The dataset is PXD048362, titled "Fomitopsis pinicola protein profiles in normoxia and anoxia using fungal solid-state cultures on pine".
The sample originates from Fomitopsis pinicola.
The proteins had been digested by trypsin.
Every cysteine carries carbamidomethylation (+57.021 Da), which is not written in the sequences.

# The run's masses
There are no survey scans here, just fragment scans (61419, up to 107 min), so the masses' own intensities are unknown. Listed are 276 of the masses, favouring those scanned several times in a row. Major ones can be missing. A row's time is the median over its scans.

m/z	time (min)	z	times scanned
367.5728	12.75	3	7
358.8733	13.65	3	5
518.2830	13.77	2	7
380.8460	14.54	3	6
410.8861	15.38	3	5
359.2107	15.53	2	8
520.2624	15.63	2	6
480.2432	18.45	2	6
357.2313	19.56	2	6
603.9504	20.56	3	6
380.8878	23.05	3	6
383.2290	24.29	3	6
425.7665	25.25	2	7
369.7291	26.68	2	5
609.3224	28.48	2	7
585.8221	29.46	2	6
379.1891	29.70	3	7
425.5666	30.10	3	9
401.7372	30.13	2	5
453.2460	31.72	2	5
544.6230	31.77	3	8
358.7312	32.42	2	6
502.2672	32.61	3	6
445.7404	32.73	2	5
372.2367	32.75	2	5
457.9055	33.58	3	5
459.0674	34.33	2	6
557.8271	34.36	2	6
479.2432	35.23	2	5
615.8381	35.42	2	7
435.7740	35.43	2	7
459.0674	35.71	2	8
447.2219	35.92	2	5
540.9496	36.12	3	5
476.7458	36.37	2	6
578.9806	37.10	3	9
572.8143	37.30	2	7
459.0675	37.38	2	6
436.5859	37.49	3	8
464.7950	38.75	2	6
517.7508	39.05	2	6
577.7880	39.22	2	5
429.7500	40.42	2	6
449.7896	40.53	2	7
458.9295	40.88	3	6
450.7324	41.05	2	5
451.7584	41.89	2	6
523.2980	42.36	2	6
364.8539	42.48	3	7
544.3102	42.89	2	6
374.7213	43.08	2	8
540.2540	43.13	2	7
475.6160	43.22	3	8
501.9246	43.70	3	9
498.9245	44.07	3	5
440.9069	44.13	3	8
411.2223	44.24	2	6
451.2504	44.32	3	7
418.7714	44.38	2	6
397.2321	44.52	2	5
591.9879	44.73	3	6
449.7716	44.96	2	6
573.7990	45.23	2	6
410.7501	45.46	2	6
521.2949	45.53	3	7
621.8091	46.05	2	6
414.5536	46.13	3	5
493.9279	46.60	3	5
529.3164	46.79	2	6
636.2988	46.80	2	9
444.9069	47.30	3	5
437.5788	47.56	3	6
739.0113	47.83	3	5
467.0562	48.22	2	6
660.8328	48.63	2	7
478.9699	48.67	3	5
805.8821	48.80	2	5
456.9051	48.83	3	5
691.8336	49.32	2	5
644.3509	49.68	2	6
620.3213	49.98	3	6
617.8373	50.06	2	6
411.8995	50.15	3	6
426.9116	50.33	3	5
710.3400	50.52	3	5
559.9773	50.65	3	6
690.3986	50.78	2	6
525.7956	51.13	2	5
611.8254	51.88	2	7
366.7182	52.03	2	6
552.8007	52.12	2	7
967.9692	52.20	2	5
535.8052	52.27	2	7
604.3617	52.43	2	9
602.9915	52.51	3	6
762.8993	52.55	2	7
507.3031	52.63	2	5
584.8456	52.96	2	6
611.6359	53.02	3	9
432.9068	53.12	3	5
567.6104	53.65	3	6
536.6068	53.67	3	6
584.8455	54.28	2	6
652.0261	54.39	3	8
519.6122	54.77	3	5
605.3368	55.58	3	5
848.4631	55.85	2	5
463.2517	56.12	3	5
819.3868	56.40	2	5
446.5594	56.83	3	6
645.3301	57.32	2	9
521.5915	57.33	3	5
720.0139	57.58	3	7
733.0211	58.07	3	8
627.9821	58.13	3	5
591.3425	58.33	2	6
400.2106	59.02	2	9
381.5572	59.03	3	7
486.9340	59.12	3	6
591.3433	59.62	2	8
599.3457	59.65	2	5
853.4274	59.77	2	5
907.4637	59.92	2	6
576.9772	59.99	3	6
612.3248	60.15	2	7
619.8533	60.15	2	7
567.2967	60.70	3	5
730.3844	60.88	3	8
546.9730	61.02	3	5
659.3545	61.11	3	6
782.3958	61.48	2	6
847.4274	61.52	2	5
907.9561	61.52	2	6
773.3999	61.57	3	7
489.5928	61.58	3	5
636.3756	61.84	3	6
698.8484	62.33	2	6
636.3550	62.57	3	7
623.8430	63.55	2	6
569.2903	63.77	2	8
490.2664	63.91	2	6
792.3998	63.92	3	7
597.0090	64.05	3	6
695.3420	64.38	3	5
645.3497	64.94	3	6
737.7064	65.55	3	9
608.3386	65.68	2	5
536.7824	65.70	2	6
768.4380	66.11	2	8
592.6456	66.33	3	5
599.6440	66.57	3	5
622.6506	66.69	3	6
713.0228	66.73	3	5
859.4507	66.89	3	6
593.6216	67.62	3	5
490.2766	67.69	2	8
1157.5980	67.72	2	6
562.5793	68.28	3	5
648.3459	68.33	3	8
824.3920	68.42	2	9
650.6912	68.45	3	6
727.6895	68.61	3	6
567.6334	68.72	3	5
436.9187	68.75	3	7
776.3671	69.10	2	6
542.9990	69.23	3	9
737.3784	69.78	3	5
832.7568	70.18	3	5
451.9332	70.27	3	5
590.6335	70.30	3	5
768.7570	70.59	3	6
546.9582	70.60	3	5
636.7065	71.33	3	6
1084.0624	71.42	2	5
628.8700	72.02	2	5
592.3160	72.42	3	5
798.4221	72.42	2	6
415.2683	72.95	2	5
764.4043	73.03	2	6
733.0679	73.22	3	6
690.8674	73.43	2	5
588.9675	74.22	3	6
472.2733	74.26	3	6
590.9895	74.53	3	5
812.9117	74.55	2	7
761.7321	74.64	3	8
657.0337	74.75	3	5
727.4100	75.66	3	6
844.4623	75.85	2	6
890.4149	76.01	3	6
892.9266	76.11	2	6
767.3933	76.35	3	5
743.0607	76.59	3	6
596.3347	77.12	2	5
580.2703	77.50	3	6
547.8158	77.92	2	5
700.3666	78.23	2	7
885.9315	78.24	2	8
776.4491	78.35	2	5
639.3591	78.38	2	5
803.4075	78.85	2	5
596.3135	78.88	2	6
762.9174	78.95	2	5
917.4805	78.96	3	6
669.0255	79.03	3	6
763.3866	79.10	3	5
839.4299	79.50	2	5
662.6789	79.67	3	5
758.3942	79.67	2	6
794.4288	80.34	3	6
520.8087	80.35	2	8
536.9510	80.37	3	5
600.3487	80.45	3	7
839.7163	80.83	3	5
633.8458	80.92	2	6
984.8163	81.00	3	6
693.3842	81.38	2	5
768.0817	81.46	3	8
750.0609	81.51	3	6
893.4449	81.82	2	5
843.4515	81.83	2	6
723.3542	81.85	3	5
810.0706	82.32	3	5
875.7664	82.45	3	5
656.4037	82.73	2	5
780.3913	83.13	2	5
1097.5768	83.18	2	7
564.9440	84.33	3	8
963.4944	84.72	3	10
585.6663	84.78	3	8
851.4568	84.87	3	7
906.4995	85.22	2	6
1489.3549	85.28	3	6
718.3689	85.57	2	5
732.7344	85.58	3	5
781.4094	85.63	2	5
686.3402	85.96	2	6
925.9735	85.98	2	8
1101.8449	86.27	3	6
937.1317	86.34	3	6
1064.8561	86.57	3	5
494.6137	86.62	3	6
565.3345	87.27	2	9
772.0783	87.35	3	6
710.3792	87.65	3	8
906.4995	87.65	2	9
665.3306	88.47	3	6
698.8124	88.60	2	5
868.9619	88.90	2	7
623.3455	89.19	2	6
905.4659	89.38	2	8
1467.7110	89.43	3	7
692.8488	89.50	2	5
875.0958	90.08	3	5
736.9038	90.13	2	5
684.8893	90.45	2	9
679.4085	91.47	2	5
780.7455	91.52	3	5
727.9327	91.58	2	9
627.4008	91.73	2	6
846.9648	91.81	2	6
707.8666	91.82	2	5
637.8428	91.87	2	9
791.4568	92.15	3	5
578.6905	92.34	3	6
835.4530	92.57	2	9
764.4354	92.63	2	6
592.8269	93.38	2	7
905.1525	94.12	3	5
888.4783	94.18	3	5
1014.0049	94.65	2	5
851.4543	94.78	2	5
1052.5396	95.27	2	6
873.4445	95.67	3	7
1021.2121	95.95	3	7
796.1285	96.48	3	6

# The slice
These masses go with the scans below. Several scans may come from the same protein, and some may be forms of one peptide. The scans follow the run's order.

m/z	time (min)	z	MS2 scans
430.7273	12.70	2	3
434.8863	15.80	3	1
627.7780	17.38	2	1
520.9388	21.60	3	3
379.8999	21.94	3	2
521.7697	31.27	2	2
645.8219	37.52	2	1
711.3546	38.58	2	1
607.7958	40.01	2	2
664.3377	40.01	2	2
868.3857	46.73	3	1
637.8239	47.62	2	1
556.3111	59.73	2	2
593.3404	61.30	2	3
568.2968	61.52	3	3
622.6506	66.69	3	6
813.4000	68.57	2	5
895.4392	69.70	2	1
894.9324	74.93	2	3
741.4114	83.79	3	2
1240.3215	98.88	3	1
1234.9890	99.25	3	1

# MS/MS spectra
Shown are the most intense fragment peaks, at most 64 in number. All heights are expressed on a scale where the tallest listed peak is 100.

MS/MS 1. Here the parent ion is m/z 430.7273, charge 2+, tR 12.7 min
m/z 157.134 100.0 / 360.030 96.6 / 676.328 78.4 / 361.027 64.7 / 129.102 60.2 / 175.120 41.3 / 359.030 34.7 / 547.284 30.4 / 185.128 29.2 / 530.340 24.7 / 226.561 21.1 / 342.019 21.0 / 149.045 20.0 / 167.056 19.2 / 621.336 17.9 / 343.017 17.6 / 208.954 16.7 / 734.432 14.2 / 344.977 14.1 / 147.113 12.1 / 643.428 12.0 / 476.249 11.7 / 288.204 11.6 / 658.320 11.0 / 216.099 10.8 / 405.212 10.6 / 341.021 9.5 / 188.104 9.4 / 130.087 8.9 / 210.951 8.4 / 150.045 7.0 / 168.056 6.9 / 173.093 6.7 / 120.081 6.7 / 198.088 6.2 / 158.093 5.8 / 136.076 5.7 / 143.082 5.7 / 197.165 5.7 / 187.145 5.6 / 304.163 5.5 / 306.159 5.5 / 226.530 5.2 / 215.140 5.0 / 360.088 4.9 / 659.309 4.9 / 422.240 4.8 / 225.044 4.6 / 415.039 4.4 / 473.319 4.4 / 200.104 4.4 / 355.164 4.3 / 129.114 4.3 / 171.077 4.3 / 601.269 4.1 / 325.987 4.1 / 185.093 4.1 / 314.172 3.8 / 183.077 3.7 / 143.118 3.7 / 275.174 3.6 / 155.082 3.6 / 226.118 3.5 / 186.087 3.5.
Top hit: AIEAATER
Confidence in the match: very high, 99%
Identified fragments:
ion	m/z
y1	175.120
y2	304.163
y3	405.212
y4	476.249
y5	547.284
y6	676.328
b2	185.128
b3	314.172
y1-NH3	158.093
y6-H2O	658.320
a2	157.134
immonium R	129.114

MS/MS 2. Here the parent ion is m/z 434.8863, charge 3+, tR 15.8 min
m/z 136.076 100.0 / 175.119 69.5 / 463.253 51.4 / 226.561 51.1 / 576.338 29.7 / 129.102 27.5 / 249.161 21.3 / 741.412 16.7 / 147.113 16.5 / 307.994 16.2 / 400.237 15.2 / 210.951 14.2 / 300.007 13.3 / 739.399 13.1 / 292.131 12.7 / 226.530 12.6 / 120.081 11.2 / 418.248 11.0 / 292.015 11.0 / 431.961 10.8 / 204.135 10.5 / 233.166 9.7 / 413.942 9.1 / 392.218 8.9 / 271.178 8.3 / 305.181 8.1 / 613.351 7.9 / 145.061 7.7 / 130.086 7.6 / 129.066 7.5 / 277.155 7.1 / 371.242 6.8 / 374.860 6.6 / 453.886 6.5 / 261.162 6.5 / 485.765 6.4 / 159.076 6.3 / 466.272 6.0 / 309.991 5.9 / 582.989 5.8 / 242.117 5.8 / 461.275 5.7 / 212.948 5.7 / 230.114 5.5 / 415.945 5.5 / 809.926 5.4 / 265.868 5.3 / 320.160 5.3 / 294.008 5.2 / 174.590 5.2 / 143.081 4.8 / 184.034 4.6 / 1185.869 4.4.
Top hit: GSSTTQQFYKR
Confidence in the match: very high, 99%
Identified fragments:
ion	m/z
y1	175.119
y3	466.272
y4	613.351
y5	741.412
y7++	485.765
b2	145.061
immonium F	120.081
immonium Y	136.076

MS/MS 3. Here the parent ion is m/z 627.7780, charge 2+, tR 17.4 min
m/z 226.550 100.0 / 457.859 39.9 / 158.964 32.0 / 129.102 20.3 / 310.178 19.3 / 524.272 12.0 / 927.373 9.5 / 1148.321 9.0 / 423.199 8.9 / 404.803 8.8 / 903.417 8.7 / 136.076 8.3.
Top hit: QSQEEEVDYK
Confidence in the match: low, 60%
Identified fragments:
ion	m/z
y2	310.178
y4	524.272
y1-H2O	129.102
b8-H2O	927.373
immonium Y	136.076

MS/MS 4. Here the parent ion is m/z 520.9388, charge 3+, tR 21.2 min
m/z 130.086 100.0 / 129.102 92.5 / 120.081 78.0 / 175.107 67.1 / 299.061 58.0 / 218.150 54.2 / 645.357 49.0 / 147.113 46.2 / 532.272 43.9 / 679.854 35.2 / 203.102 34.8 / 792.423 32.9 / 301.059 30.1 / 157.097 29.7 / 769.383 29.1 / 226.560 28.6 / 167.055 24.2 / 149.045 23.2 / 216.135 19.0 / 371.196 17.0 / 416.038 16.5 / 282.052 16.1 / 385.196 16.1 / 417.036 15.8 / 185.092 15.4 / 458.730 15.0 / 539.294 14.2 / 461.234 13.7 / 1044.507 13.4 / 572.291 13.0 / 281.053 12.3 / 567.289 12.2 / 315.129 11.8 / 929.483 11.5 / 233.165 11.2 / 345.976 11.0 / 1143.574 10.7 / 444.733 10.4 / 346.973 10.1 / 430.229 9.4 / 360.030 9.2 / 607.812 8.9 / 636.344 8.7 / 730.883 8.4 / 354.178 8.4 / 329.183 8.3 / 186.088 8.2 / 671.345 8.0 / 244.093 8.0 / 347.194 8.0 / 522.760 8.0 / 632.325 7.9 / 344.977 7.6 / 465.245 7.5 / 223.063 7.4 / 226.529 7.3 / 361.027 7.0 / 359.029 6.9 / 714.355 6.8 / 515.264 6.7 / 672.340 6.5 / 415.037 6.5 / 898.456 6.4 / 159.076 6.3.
Top hit: TTSKVDHFLANEAK
Confidence in the match: very high, 99%
Identified fragments:
ion	m/z
y1	147.113
y2	218.150
y3	347.194
y4	461.234
y5	532.272
y6	645.357
y7	792.423
y8	929.483
y8++	465.245
y9	1044.507
y9++	522.760
y10	1143.574
y10++	572.291
y11++	636.344
y12++	679.854
b2	203.102
b6	632.325
b7	769.383
b7++	385.196
b8++	458.730
b11++	607.812
b12++	672.340
y1-H2O	129.102
y1-NH3	130.086
y3-H2O	329.183
y12-NH3++	671.345
b2-H2O	185.092
a2	175.107
internal-AN	186.088
internal-SK	216.135
internal-NE	244.093
internal-ANE	315.129
internal-SKVD	430.229
immonium F	120.081

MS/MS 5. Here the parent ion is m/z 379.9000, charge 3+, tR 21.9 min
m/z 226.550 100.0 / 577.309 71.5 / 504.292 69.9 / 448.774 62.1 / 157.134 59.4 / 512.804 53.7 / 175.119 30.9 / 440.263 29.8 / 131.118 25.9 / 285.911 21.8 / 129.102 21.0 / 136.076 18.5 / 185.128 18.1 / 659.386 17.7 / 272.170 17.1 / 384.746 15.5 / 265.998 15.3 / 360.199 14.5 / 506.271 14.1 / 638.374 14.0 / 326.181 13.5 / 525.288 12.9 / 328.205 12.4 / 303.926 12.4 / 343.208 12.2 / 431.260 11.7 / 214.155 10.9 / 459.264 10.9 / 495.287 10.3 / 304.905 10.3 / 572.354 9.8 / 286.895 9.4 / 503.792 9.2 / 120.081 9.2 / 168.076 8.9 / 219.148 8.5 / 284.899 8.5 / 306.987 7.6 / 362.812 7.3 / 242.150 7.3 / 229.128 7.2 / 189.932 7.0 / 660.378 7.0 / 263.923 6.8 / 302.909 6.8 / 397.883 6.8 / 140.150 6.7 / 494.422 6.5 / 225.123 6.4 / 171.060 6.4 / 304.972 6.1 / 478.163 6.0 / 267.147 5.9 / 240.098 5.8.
Top hit: LQQLLNRPR
Confidence in the match: very high, 99%
Identified fragments:
ion	m/z
y1	175.119
y2	272.170
y5++	328.205
y6++	384.746
y7++	448.774
y8++	512.804
b2	242.150
y4-NH3	525.288
y5-NH3	638.374
y7-NH3++	440.263
y8-NH3++	504.292
b2-NH3	225.123
a2	214.155

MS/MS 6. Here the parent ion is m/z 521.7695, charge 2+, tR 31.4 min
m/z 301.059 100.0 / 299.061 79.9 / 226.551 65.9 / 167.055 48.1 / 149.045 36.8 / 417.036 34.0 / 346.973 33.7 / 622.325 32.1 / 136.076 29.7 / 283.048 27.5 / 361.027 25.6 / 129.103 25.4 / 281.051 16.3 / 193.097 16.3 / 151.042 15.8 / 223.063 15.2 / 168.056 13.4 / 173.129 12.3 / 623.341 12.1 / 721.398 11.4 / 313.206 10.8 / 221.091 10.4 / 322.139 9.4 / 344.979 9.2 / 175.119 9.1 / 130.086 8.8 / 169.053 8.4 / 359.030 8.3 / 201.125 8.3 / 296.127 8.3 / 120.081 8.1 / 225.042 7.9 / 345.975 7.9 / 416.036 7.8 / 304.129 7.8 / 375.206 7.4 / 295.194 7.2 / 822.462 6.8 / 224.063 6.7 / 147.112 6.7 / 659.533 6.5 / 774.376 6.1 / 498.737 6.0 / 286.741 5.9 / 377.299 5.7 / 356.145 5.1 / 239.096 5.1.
Top hit: GYTVVAYNR
Confidence in the match: very high, 98%
Identified fragments:
ion	m/z
y1	175.119
y5	622.325
y6	721.398
y7	822.462
b2	221.091
b3	322.139
b3-H2O	304.129
a2	193.097
immonium Y	136.076

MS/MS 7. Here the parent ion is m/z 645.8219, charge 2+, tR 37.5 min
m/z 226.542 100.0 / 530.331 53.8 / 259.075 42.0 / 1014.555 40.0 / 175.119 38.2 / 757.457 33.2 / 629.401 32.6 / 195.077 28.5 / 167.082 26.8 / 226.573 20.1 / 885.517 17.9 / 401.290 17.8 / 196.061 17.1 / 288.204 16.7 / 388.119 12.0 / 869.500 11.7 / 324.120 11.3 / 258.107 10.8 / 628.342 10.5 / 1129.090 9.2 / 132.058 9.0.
Top hit: EM(ox)EQQVEILR
Confidence in the match: very high, 99%
Identified fragments:
ion	m/z
y1	175.119
y2	288.204
y3	401.290
y4	530.331
y5	629.401
y6	757.457
y7	885.517
y8	1014.555
b2-H2O	259.075
b3-H2O	388.119
internal-EQ	258.107

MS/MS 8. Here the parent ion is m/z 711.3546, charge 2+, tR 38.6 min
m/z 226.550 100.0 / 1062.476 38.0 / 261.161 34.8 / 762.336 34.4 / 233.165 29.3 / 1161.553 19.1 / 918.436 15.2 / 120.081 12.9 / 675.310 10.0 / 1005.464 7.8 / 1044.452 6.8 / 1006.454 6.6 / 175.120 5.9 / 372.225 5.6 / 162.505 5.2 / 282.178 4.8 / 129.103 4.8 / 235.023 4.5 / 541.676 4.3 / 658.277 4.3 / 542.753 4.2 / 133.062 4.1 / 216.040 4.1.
Top hit: LFVGSGVSGGEEGAR
Confidence in the match: very high, 99%
Identified fragments:
ion	m/z
y1	175.120
y7	675.310
y8	762.336
y10	918.436
y11	1005.464
y12	1062.476
y13	1161.553
b2	261.161
y7-NH3	658.277
a2	233.165
immonium F	120.081

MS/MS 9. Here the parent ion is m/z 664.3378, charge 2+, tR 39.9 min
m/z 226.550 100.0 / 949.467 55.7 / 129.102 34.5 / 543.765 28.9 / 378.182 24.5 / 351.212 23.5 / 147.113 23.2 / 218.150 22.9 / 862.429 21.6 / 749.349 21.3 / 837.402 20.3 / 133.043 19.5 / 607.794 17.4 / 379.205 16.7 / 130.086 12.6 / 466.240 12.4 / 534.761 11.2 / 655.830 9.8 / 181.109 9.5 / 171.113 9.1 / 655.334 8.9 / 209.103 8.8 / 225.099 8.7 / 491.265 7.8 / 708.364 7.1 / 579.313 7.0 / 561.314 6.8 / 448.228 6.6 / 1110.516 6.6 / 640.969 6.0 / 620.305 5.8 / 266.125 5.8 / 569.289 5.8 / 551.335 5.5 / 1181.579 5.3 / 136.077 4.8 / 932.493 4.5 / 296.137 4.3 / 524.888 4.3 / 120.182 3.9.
Top hit: LGAHSIEELCAK
Confidence in the match: very high, 99%
Identified fragments:
ion	m/z
y1	147.113
y2	218.150
y3	378.182
y4	491.265
y5	620.305
y6	749.349
y7	862.429
y8	949.467
y9++	543.765
y11++	607.794
b2	171.113
b4	379.205
b5	466.240
b7	708.364
b8	837.402
b10	1110.516
b11	1181.579
y1-H2O	129.102
y1-NH3	130.086
y9-H2O++	534.761
b5-H2O	448.228
b6-H2O	561.314
b9-H2O	932.493
a4	351.212
parent-H2O++	655.334
parent-NH3++	655.830
internal-AH-CO	181.109
internal-AH	209.103
internal-HS	225.099
internal-GAH	266.125
internal-AHS	296.137
immonium C(cam)	133.043

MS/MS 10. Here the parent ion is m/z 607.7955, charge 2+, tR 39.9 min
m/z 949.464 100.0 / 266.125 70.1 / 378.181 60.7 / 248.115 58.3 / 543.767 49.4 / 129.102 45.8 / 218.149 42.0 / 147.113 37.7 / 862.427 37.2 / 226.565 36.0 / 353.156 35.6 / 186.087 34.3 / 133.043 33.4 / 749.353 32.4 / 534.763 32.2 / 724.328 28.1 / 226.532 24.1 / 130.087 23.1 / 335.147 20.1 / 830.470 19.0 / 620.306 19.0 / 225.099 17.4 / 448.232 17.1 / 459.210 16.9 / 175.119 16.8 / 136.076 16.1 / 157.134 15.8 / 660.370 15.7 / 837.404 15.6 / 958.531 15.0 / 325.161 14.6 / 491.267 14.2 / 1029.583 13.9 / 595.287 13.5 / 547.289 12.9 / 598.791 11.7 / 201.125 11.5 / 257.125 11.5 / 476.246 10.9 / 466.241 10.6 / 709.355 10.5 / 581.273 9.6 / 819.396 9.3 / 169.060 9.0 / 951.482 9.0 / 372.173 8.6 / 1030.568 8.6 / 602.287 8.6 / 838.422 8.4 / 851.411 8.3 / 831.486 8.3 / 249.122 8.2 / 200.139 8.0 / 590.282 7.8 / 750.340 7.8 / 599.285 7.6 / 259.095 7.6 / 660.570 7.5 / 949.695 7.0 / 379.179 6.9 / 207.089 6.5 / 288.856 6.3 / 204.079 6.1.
Against scan 9, the neutral mass is about 113.08 Da lighter. Recurring here: that scan's y2, y3, y4, y5, y6, y7, y8 and y9++. Shifted by that mass: scan 9's b4 to 266.125 (b3 here), b5 to 353.156 (b4 here), b7 to 595.287 (b6 here), b8 to 724.328 (b7 here).
Top hit: GAHSIEELCAK
Confidence in the match: very high, 99%
Identified fragments:
ion	m/z
y1	147.113
y2	218.149
y3	378.181
y4	491.267
y5	620.306
y6	749.353
y7	862.427
y8	949.464
y9++	543.767
b3	266.125
b4	353.156
b5	466.241
b6	595.287
b7	724.328
b8	837.404
y1-H2O	129.102
y1-NH3	130.087
y2-H2O	200.139
y2-NH3	201.125
y5-H2O	602.287
y9-H2O++	534.763
b3-H2O	248.115
b4-H2O	335.147
b5-H2O	448.232
b8-H2O	819.396
a4	325.161
parent-H2O++	598.791
parent-NH3++	599.285
internal-HS-H2O	207.089
internal-HS	225.099
internal-SIEE	459.210
immonium C(cam)	133.043

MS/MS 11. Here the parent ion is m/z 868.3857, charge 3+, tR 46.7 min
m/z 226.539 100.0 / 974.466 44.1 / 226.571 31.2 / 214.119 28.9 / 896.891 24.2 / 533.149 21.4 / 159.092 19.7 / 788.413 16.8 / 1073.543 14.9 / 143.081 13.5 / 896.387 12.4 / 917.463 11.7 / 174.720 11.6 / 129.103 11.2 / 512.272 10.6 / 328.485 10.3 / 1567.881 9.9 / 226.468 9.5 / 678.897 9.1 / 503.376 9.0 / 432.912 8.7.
Top hit: AAAAQVNGEPCCDWVGEGGAGHYVK
Confidence in the match: high, 90%
Identified fragments:
ion	m/z
y8	788.413
y9	917.463
y10	974.466
y11	1073.543
y16++	896.387
b2	143.081
b3	214.119
y1-H2O	129.103
internal-PCCD	533.149
immonium W	159.092
y16++ M+1	896.891

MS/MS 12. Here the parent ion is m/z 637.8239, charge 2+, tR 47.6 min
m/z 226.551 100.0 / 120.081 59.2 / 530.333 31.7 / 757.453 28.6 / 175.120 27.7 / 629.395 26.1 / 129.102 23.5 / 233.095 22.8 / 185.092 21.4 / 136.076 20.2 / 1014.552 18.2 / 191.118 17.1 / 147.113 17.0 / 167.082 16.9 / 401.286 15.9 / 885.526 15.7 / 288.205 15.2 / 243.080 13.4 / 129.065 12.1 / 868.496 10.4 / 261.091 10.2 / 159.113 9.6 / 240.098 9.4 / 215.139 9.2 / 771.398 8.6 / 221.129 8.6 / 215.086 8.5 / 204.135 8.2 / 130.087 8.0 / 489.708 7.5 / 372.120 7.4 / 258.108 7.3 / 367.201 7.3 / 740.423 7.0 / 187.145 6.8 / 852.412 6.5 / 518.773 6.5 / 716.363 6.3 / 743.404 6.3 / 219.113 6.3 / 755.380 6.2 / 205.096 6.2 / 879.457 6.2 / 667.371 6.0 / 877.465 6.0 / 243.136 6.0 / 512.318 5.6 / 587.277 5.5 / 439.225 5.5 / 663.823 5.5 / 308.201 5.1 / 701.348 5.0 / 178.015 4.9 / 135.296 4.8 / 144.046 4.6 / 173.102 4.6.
Relative to scan 7, the neutral mass is about 16.00 Da lighter. Shared peaks include that scan's y1, y2, y3, y4, y5, y6, y7 and y8.
Top hit: EMEQQVEILR
Confidence in the match: very high, 99%
Identified fragments:
ion	m/z
y1	175.120
y2	288.205
y3	401.286
y4	530.333
y5	629.395
y6	757.453
y7	885.526
y8	1014.552
b2	261.091
y4-H2O	512.318
y6-NH3	740.423
y7-NH3	868.496
b2-H2O	243.080
b3-H2O	372.120
a2	233.095

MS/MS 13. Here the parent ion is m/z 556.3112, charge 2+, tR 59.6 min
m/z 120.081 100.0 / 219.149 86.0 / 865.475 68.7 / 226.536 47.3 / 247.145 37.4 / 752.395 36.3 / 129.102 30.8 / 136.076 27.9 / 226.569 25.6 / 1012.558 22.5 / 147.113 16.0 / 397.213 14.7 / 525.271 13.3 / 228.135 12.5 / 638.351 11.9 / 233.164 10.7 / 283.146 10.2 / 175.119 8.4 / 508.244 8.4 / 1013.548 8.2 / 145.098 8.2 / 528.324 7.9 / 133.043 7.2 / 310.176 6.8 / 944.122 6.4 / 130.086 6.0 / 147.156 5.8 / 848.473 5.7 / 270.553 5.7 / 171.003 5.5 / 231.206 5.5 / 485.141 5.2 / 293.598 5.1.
Top hit: VFLNLQSYK
Confidence in the match: very high, 99%
Identified fragments:
ion	m/z
y1	147.113
y2	310.176
y3	397.213
y4	525.271
y5	638.351
y6	752.395
y7	865.475
y8	1012.558
b2	247.145
y1-H2O	129.102
y1-NH3	130.086
y4-NH3	508.244
a2	219.149
internal-LN	228.135
immonium F	120.081
immonium Y	136.076

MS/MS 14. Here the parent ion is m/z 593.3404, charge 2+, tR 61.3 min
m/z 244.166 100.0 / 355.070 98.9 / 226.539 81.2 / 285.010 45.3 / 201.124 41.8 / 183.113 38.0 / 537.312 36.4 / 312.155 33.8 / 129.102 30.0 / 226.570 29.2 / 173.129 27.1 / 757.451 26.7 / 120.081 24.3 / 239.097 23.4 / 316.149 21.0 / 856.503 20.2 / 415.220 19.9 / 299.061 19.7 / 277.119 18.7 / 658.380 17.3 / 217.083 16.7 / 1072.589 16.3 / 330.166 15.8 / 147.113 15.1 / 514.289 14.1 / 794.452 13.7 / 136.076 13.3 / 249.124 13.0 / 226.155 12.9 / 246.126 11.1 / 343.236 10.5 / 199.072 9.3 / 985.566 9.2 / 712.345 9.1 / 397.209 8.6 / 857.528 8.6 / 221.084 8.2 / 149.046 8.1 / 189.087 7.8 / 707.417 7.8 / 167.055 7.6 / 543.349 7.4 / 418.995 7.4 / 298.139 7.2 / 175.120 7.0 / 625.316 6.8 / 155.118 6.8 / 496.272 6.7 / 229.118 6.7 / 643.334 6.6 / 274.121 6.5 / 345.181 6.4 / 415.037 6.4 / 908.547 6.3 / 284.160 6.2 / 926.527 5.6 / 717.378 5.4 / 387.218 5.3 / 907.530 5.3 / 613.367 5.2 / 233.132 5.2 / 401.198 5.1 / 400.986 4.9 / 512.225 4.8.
Top hit: LSEVVDSLVPK
Confidence in the match: very high, 99%
Identified fragments:
ion	m/z
y1	147.113
y2	244.166
y3	343.236
y5	543.349
y6	658.380
y7	757.451
y8	856.503
y9	985.566
y10	1072.589
b2	201.124
b3	330.166
b6	643.334
y1-H2O	129.102
y2-H2O	226.155
b2-H2O	183.113
b3-H2O	312.155
b6-H2O	625.316
b7-H2O	712.345
a2	173.129
internal-SEV-H2O	298.139
internal-SEV	316.149
internal-SEVV	415.220

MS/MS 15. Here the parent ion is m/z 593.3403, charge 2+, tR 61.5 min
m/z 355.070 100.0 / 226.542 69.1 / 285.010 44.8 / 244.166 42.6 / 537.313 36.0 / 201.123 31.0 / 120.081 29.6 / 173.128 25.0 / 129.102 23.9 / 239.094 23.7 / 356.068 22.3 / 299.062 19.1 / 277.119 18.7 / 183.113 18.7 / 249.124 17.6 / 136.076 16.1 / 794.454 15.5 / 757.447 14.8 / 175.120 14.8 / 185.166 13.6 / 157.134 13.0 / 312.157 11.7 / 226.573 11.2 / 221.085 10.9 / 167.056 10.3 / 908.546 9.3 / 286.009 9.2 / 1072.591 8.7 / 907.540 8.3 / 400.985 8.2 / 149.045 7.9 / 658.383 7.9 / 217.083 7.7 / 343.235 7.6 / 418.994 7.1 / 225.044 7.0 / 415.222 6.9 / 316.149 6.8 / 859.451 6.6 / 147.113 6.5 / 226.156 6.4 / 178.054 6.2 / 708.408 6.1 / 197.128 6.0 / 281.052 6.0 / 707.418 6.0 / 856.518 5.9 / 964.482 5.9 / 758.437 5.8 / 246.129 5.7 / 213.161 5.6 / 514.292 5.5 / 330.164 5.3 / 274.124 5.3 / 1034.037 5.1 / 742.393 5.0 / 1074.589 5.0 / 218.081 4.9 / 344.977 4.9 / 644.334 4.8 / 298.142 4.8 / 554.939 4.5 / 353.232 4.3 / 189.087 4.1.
The same precursor as scan 14 and at about the same time. Recurring here: that scan's b3, y1, y2, y3, y6, y7, y8 and y10.
Top hit: LSEVVDSLVPK
Confidence in the match: very high, 99%
Identified fragments:
ion	m/z
y1	147.113
y2	244.166
y3	343.235
y6	658.383
y7	757.447
y8	856.518
y10	1072.591
b2	201.123
b3	330.164
y1-H2O	129.102
y2-H2O	226.156
b2-H2O	183.113
b3-H2O	312.157
a2	173.128
internal-SEV-H2O	298.142
internal-SEV	316.149
internal-SEVV	415.222

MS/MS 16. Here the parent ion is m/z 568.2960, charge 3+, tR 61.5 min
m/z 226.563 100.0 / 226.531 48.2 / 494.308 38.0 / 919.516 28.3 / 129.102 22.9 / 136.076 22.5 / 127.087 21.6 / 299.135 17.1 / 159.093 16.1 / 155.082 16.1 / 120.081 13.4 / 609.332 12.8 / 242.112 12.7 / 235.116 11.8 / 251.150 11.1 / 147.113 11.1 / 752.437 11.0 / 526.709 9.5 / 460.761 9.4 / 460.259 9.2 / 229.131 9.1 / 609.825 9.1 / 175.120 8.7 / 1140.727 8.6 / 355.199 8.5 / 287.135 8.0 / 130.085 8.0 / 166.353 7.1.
Top hit: GPSLMPGGSPAAWPHIK
Confidence in the match: high, 90%
Identified fragments:
ion	m/z
y1	147.113
y4	494.308
y8	919.516
y8++	460.259
y12++	609.332
b2	155.082
b3	242.112
b4	355.199
y1-H2O	129.102
y1-NH3	130.085
a2	127.087
internal-PGGS	299.135
immonium W	159.093
y8++ M+1	460.761

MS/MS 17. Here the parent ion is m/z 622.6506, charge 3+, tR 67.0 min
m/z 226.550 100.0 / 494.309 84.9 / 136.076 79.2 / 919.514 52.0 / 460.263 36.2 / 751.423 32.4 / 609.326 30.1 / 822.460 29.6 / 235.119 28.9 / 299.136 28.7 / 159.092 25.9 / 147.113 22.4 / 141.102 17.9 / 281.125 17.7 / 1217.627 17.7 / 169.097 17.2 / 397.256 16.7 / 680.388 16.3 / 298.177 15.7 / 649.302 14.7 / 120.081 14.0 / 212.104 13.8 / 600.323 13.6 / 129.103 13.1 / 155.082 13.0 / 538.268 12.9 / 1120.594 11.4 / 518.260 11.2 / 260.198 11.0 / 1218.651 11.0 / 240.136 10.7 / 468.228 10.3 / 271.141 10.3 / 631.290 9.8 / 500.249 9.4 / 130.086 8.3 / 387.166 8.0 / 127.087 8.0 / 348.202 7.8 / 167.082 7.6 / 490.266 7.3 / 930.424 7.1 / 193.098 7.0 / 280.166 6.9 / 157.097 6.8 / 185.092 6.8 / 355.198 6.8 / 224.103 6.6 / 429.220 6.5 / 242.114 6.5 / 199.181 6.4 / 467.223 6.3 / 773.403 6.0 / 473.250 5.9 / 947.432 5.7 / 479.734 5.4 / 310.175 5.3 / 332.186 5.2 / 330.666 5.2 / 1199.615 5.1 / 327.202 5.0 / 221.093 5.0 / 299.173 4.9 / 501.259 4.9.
Compared with scan 16, the neutral mass is about 163.06 Da heavier. The peaks in common include that scan's y1, y4, y8, y8++ and y12++. Shifted by that mass: that scan's b4 to 518.260 (b5 here).
Top hit: YGPSLMPGGSPAAWPHIK
Confidence in the match: very high, 99%
Identified fragments:
ion	m/z
y1	147.113
y2	260.198
y3	397.256
y4	494.309
y5	680.388
y6	751.423
y7	822.460
y8	919.514
y8++	460.263
y11	1120.594
y12	1217.627
y12++	609.326
b2	221.093
b5	518.260
b6	649.302
b10	947.432
y1-H2O	129.103
y1-NH3	130.086
y5-NH3++	332.186
y12-H2O++	600.323
b4-H2O	387.166
b5-H2O	500.249
b6-H2O	631.290
a2	193.098
a5	490.266
internal-GP-CO	127.087
internal-PA-CO	141.102
internal-GP	155.082
internal-PS-CO	157.097
internal-PS-H2O	167.082
internal-PA	169.097
internal-PS	185.092
internal-PGG	212.104
internal-GPS-H2O	224.103
internal-PH	235.119
internal-PAA	240.136
internal-GPS	242.114
internal-PSL-H2O	280.166
internal-PSL	298.177
internal-PGGS	299.136
internal-PHI	348.202
internal-GPSL	355.198
internal-PSLM	429.220
internal-PGGSPA	467.223
immonium Y	136.076
immonium W	159.092

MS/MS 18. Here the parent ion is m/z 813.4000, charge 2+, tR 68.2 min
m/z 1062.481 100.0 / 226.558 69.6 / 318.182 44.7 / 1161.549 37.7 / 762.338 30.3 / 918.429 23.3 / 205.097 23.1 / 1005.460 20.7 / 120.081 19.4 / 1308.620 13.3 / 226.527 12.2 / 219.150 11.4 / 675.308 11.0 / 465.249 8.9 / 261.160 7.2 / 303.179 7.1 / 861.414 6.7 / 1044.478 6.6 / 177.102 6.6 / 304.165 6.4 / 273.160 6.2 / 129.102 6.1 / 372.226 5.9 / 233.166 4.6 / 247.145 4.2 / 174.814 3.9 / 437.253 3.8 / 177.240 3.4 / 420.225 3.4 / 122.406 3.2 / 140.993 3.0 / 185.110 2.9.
Compared with scan 8, this peptide measures about 204.09 Da heavier. Shared peaks include that scan's y7, y8, y10, y11, y12 and y13. Moved by the same mass: that scan's b2 to 465.249 (b4 here).
Top hit: GFLFVGSGVSGGEEGAR
Confidence in the match: very high, 99%
Identified fragments:
ion	m/z
y3	303.179
y7	675.308
y8	762.338
y9	861.414
y10	918.429
y11	1005.460
y12	1062.481
y13	1161.549
y14	1308.620
b2	205.097
b3	318.182
b4	465.249
y12-H2O	1044.478
a2	177.102
a4	437.253
internal-FV-CO	219.150
internal-FL-CO	233.166
internal-FV	247.145
internal-FL	261.160
internal-FVG	304.165
immonium F	120.081

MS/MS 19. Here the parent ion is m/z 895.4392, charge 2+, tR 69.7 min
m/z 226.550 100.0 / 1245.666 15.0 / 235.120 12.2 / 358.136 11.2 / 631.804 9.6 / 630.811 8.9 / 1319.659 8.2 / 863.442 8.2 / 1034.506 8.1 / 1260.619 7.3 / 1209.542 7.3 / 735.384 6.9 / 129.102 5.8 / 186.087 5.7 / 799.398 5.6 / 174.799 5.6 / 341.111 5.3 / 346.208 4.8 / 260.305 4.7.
Top hit: ANGDLGDIVEAEM(ox)LGAAK
Confidence in the match: low, 45%
Also possible: ANGDIGDIVEAEM(ox)LGAAK, low, 45%
Identified fragments for the first candidate:
ion	m/z
y4	346.208
y7	735.384
y10	1034.506
y13	1319.659
b2	186.087
b4	358.136
y1-H2O	129.102
b4-NH3	341.111
parent-CH4SO++	863.442

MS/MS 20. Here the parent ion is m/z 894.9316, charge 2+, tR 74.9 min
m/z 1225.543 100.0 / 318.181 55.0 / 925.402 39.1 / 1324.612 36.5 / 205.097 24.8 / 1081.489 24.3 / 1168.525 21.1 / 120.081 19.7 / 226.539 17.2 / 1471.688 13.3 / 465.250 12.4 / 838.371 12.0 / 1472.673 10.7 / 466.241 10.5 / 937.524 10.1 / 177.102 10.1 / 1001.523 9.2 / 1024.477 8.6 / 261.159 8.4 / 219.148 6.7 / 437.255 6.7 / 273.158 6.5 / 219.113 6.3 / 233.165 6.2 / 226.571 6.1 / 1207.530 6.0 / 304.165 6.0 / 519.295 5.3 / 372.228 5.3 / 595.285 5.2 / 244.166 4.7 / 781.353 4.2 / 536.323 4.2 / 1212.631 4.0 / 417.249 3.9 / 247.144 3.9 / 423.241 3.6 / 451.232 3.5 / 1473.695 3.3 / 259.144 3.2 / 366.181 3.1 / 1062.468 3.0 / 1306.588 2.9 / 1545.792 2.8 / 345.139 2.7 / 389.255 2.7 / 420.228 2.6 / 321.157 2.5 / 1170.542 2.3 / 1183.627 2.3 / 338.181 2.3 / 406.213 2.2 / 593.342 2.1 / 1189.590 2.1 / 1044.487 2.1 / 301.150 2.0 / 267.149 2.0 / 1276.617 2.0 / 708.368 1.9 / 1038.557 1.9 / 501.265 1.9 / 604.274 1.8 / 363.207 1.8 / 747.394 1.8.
Against scan 18, the neutral mass is about 163.06 Da heavier. Shared peaks include scan 18's b2, b3 and b4. Shifted by that mass: scan 18's y3 to 466.241 (y4 here), y7 to 838.371 (y8 here), y8 to 925.402 (y9 here), y9 to 1024.477 (y10 here), y10 to 1081.489 (y11 here).
Top hit: GFLFVGSGVSGGEEGARY
Confidence in the match: very high, 99%
Identified fragments:
ion	m/z
y2	338.181
y4	466.241
y5	595.285
y7	781.353
y8	838.371
y9	925.402
y10	1024.477
y11	1081.489
y12	1168.525
y13	1225.543
y14	1324.612
y15	1471.688
b2	205.097
b3	318.181
b4	465.250
b7	708.368
y2-NH3	321.157
y13-H2O	1207.530
y13-H2O++	604.274
a2	177.102
a4	437.255
internal-FV-CO	219.148
internal-FL-CO	233.165
internal-FV	247.144
internal-FL	261.159
internal-VGSG	301.150
internal-FVG	304.165
internal-LFVG	417.249
immonium F	120.081

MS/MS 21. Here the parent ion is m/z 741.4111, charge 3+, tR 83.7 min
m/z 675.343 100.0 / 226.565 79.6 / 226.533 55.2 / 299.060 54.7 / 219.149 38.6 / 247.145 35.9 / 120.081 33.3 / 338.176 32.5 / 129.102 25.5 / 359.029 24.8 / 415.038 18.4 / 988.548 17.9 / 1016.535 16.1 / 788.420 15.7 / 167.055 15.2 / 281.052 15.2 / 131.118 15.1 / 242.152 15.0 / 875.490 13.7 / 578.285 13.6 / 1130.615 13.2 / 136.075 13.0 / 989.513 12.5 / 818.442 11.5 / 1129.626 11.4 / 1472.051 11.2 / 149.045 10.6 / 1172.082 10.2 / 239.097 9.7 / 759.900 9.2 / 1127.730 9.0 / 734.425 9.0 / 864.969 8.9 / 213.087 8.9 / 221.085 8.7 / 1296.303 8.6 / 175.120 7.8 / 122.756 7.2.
Top hit: VFLNLQSYKLDLLPSSTQR
Confidence in the match: high, 90%
Identified fragments:
ion	m/z
y1	175.120
y5	578.285
y6	675.343
y6++	338.176
y9	1016.535
y10	1129.626
y14++	818.442
y17++	988.548
b2	247.145
a2	219.149
internal-LQ	242.152
immonium F	120.081
immonium Y	136.075

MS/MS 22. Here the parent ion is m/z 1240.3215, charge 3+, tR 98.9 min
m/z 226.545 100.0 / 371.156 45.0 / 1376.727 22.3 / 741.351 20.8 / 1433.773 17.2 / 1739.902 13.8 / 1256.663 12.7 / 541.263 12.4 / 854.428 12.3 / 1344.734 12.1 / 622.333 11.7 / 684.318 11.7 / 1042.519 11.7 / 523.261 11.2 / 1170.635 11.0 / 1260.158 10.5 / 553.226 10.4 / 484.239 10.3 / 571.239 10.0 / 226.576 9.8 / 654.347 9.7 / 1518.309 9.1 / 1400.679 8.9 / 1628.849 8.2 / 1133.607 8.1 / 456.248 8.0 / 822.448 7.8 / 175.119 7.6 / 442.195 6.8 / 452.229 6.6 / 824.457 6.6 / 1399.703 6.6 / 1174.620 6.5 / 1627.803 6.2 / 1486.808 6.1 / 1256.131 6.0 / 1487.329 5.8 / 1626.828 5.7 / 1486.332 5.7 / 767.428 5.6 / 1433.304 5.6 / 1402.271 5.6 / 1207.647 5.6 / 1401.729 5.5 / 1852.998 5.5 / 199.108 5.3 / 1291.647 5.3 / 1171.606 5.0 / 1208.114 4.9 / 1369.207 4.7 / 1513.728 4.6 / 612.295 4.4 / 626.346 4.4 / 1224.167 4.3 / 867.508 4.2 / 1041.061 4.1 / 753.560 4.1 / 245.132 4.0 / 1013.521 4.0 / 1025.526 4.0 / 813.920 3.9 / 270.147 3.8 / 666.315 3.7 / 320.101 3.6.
Against scan 6, the neutral mass is about 2676.42 Da heavier. Shared peaks include that scan's y1, y5 and y7.
Top hit: (ac)-SAPTGDIGLIGLAVM(ox)GQNLILNINDKGYTVVAYNR
Confidence in the match: very high, 99%
Identified fragments:
ion	m/z
y1	175.119
y3	452.229
y4	523.261
y5	622.333
y7	822.448
y9	1042.519
y10	1170.635
y12	1399.703
y14	1626.828
y14++	813.920
y15	1739.902
y16	1852.998
y25++	1376.727
y28++	1518.309
b6	571.239
b7	684.318
b8	741.351
b9	854.428
y25-CH4SO++	1344.734
y28-CH4SO++	1486.332
b6-H2O	553.226
b7-H2O	666.315
a3	270.147
internal-PTGD	371.156
internal-PTGDI	484.239
internal-PTGDIG	541.263

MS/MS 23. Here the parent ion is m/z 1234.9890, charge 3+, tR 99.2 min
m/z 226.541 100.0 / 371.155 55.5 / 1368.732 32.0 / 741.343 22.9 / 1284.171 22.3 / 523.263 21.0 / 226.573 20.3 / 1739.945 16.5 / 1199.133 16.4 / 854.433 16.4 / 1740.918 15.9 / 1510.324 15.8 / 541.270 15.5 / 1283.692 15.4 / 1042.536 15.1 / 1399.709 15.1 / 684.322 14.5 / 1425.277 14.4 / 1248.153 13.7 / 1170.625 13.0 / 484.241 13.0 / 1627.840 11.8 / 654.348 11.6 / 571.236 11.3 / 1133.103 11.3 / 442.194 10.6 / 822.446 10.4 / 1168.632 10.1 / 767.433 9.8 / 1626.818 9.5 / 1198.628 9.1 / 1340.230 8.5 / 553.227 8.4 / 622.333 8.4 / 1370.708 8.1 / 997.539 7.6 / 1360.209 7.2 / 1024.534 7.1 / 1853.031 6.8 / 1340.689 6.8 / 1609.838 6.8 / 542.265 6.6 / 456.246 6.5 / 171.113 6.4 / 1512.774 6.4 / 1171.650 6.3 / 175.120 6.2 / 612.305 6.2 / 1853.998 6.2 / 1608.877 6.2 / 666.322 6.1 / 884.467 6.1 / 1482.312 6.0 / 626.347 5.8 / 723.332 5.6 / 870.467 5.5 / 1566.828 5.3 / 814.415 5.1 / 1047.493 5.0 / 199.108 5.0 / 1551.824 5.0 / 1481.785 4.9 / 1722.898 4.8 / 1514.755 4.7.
Against scan 22, this peptide measures about 16.00 Da lighter. Recurring here: scan 22's y1, y4, y5, y7, y9, y10, y12 and y14. Shifted by that mass, divided by the ion's charge: scan 22's y25++ to 1368.732, y28++ to 1510.324.
Top hit: (ac)-SAPTGDIGLIGLAVMGQNLILNINDKGYTVVAYNR
Confidence in the match: very high, 99%
Identified fragments:
ion	m/z
y1	175.120
y4	523.263
y5	622.333
y7	822.446
y9	1042.536
y10	1170.625
y12	1399.709
y13	1512.774
y14	1626.818
y15++	870.467
y20++	1133.103
y21++	1198.628
y22++	1248.153
y23++	1283.692
y24++	1340.230
y25++	1368.732
y26++	1425.277
y28++	1510.324
b6	571.236
b7	684.322
b8	741.343
b9	854.433
b11	1024.534
y15-NH3	1722.898
y25-NH3++	1360.209
b6-H2O	553.227
b7-H2O	666.322
b8-H2O	723.332
internal-IG	171.113
internal-PT	199.108
internal-PTGD	371.155
internal-PTGDI	484.241
y21++ M+1	1199.133

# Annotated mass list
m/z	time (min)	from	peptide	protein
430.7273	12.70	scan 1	AIEAATER	Cytoskeleton assembly control protein (S8EA64)
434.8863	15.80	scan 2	GSSTTQQFYKR	Cytoskeleton assembly control protein (S8EA64)
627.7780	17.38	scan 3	QSQEEEVDYK (uncertain)	Cytoskeleton assembly control protein (S8EA64), if the peptide is right
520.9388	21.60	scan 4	TTSKVDHFLANEAK	6-phosphogluconate dehydrogenase, decarboxylating (S8G1G7)
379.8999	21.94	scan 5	LQQLLNRPR	Cytoskeleton assembly control protein (S8EA64)
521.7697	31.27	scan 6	GYTVVAYNR	6-phosphogluconate dehydrogenase, decarboxylating (S8G1G7)
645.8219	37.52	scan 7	EM(ox)EQQVEILR	Cytoskeleton assembly control protein (S8EA64)
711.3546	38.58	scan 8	LFVGSGVSGGEEGAR	6-phosphogluconate dehydrogenase, decarboxylating (S8G1G7)
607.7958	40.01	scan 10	GAHSIEELCAK	6-phosphogluconate dehydrogenase, decarboxylating (S8G1G7)
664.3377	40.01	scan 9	LGAHSIEELCAK	6-phosphogluconate dehydrogenase, decarboxylating (S8G1G7)
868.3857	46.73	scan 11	AAAAQVNGEPCCDWVGEGGAGHYVK	6-phosphogluconate dehydrogenase, decarboxylating (S8G1G7)
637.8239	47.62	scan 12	EMEQQVEILR	Cytoskeleton assembly control protein (S8EA64)
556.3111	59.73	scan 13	VFLNLQSYK	Cytoskeleton assembly control protein (S8EA64)
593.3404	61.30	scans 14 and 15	LSEVVDSLVPK	Cytoskeleton assembly control protein (S8EA64)
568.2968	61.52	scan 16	GPSLMPGGSPAAWPHIK	6-phosphogluconate dehydrogenase, decarboxylating (S8G1G7)
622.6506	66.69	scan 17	YGPSLMPGGSPAAWPHIK	6-phosphogluconate dehydrogenase, decarboxylating (S8G1G7)
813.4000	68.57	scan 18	GFLFVGSGVSGGEEGAR	6-phosphogluconate dehydrogenase, decarboxylating (S8G1G7)
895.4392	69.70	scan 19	ANGDLGDIVEAEM(ox)LGAAK (I or L uncertain)	Cytoskeleton assembly control protein (S8EA64)
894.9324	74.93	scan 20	GFLFVGSGVSGGEEGARY	6-phosphogluconate dehydrogenase, decarboxylating (S8G1G7)
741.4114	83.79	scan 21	VFLNLQSYKLDLLPSSTQR	Cytoskeleton assembly control protein (S8EA64)
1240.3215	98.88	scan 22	(ac)-SAPTGDIGLIGLAVM(ox)GQNLILNINDKGYTVVAYNR	6-phosphogluconate dehydrogenase, decarboxylating (S8G1G7)
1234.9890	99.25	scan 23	(ac)-SAPTGDIGLIGLAVMGQNLILNINDKGYTVVAYNR	6-phosphogluconate dehydrogenase, decarboxylating (S8G1G7)

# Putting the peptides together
- Scans 1, 2, 5, 7, 12, 13, 14, 15, 19 and 21: 8 peptides of Cytoskeleton assembly control protein (FOMPIDRAFT_1144834, S8EA64, Fomitopsis schrenkii). These scans cover residues 771-789, 807-817, 827-861, 908-918 and 1034-1043 of its 1069 residues. Scan 3 may belong here too.
- Scans 4, 6, 8, 9, 10, 11, 16, 17, 18, 20, 22 and 23: 11 peptides of 6-phosphogluconate dehydrogenase, decarboxylating (FOMPIDRAFT_1021897, S8G1G7, Fomitopsis schrenkii). These scans cover residues 2-50, 55-66, 122-156 and 161-185 of its 491 residues.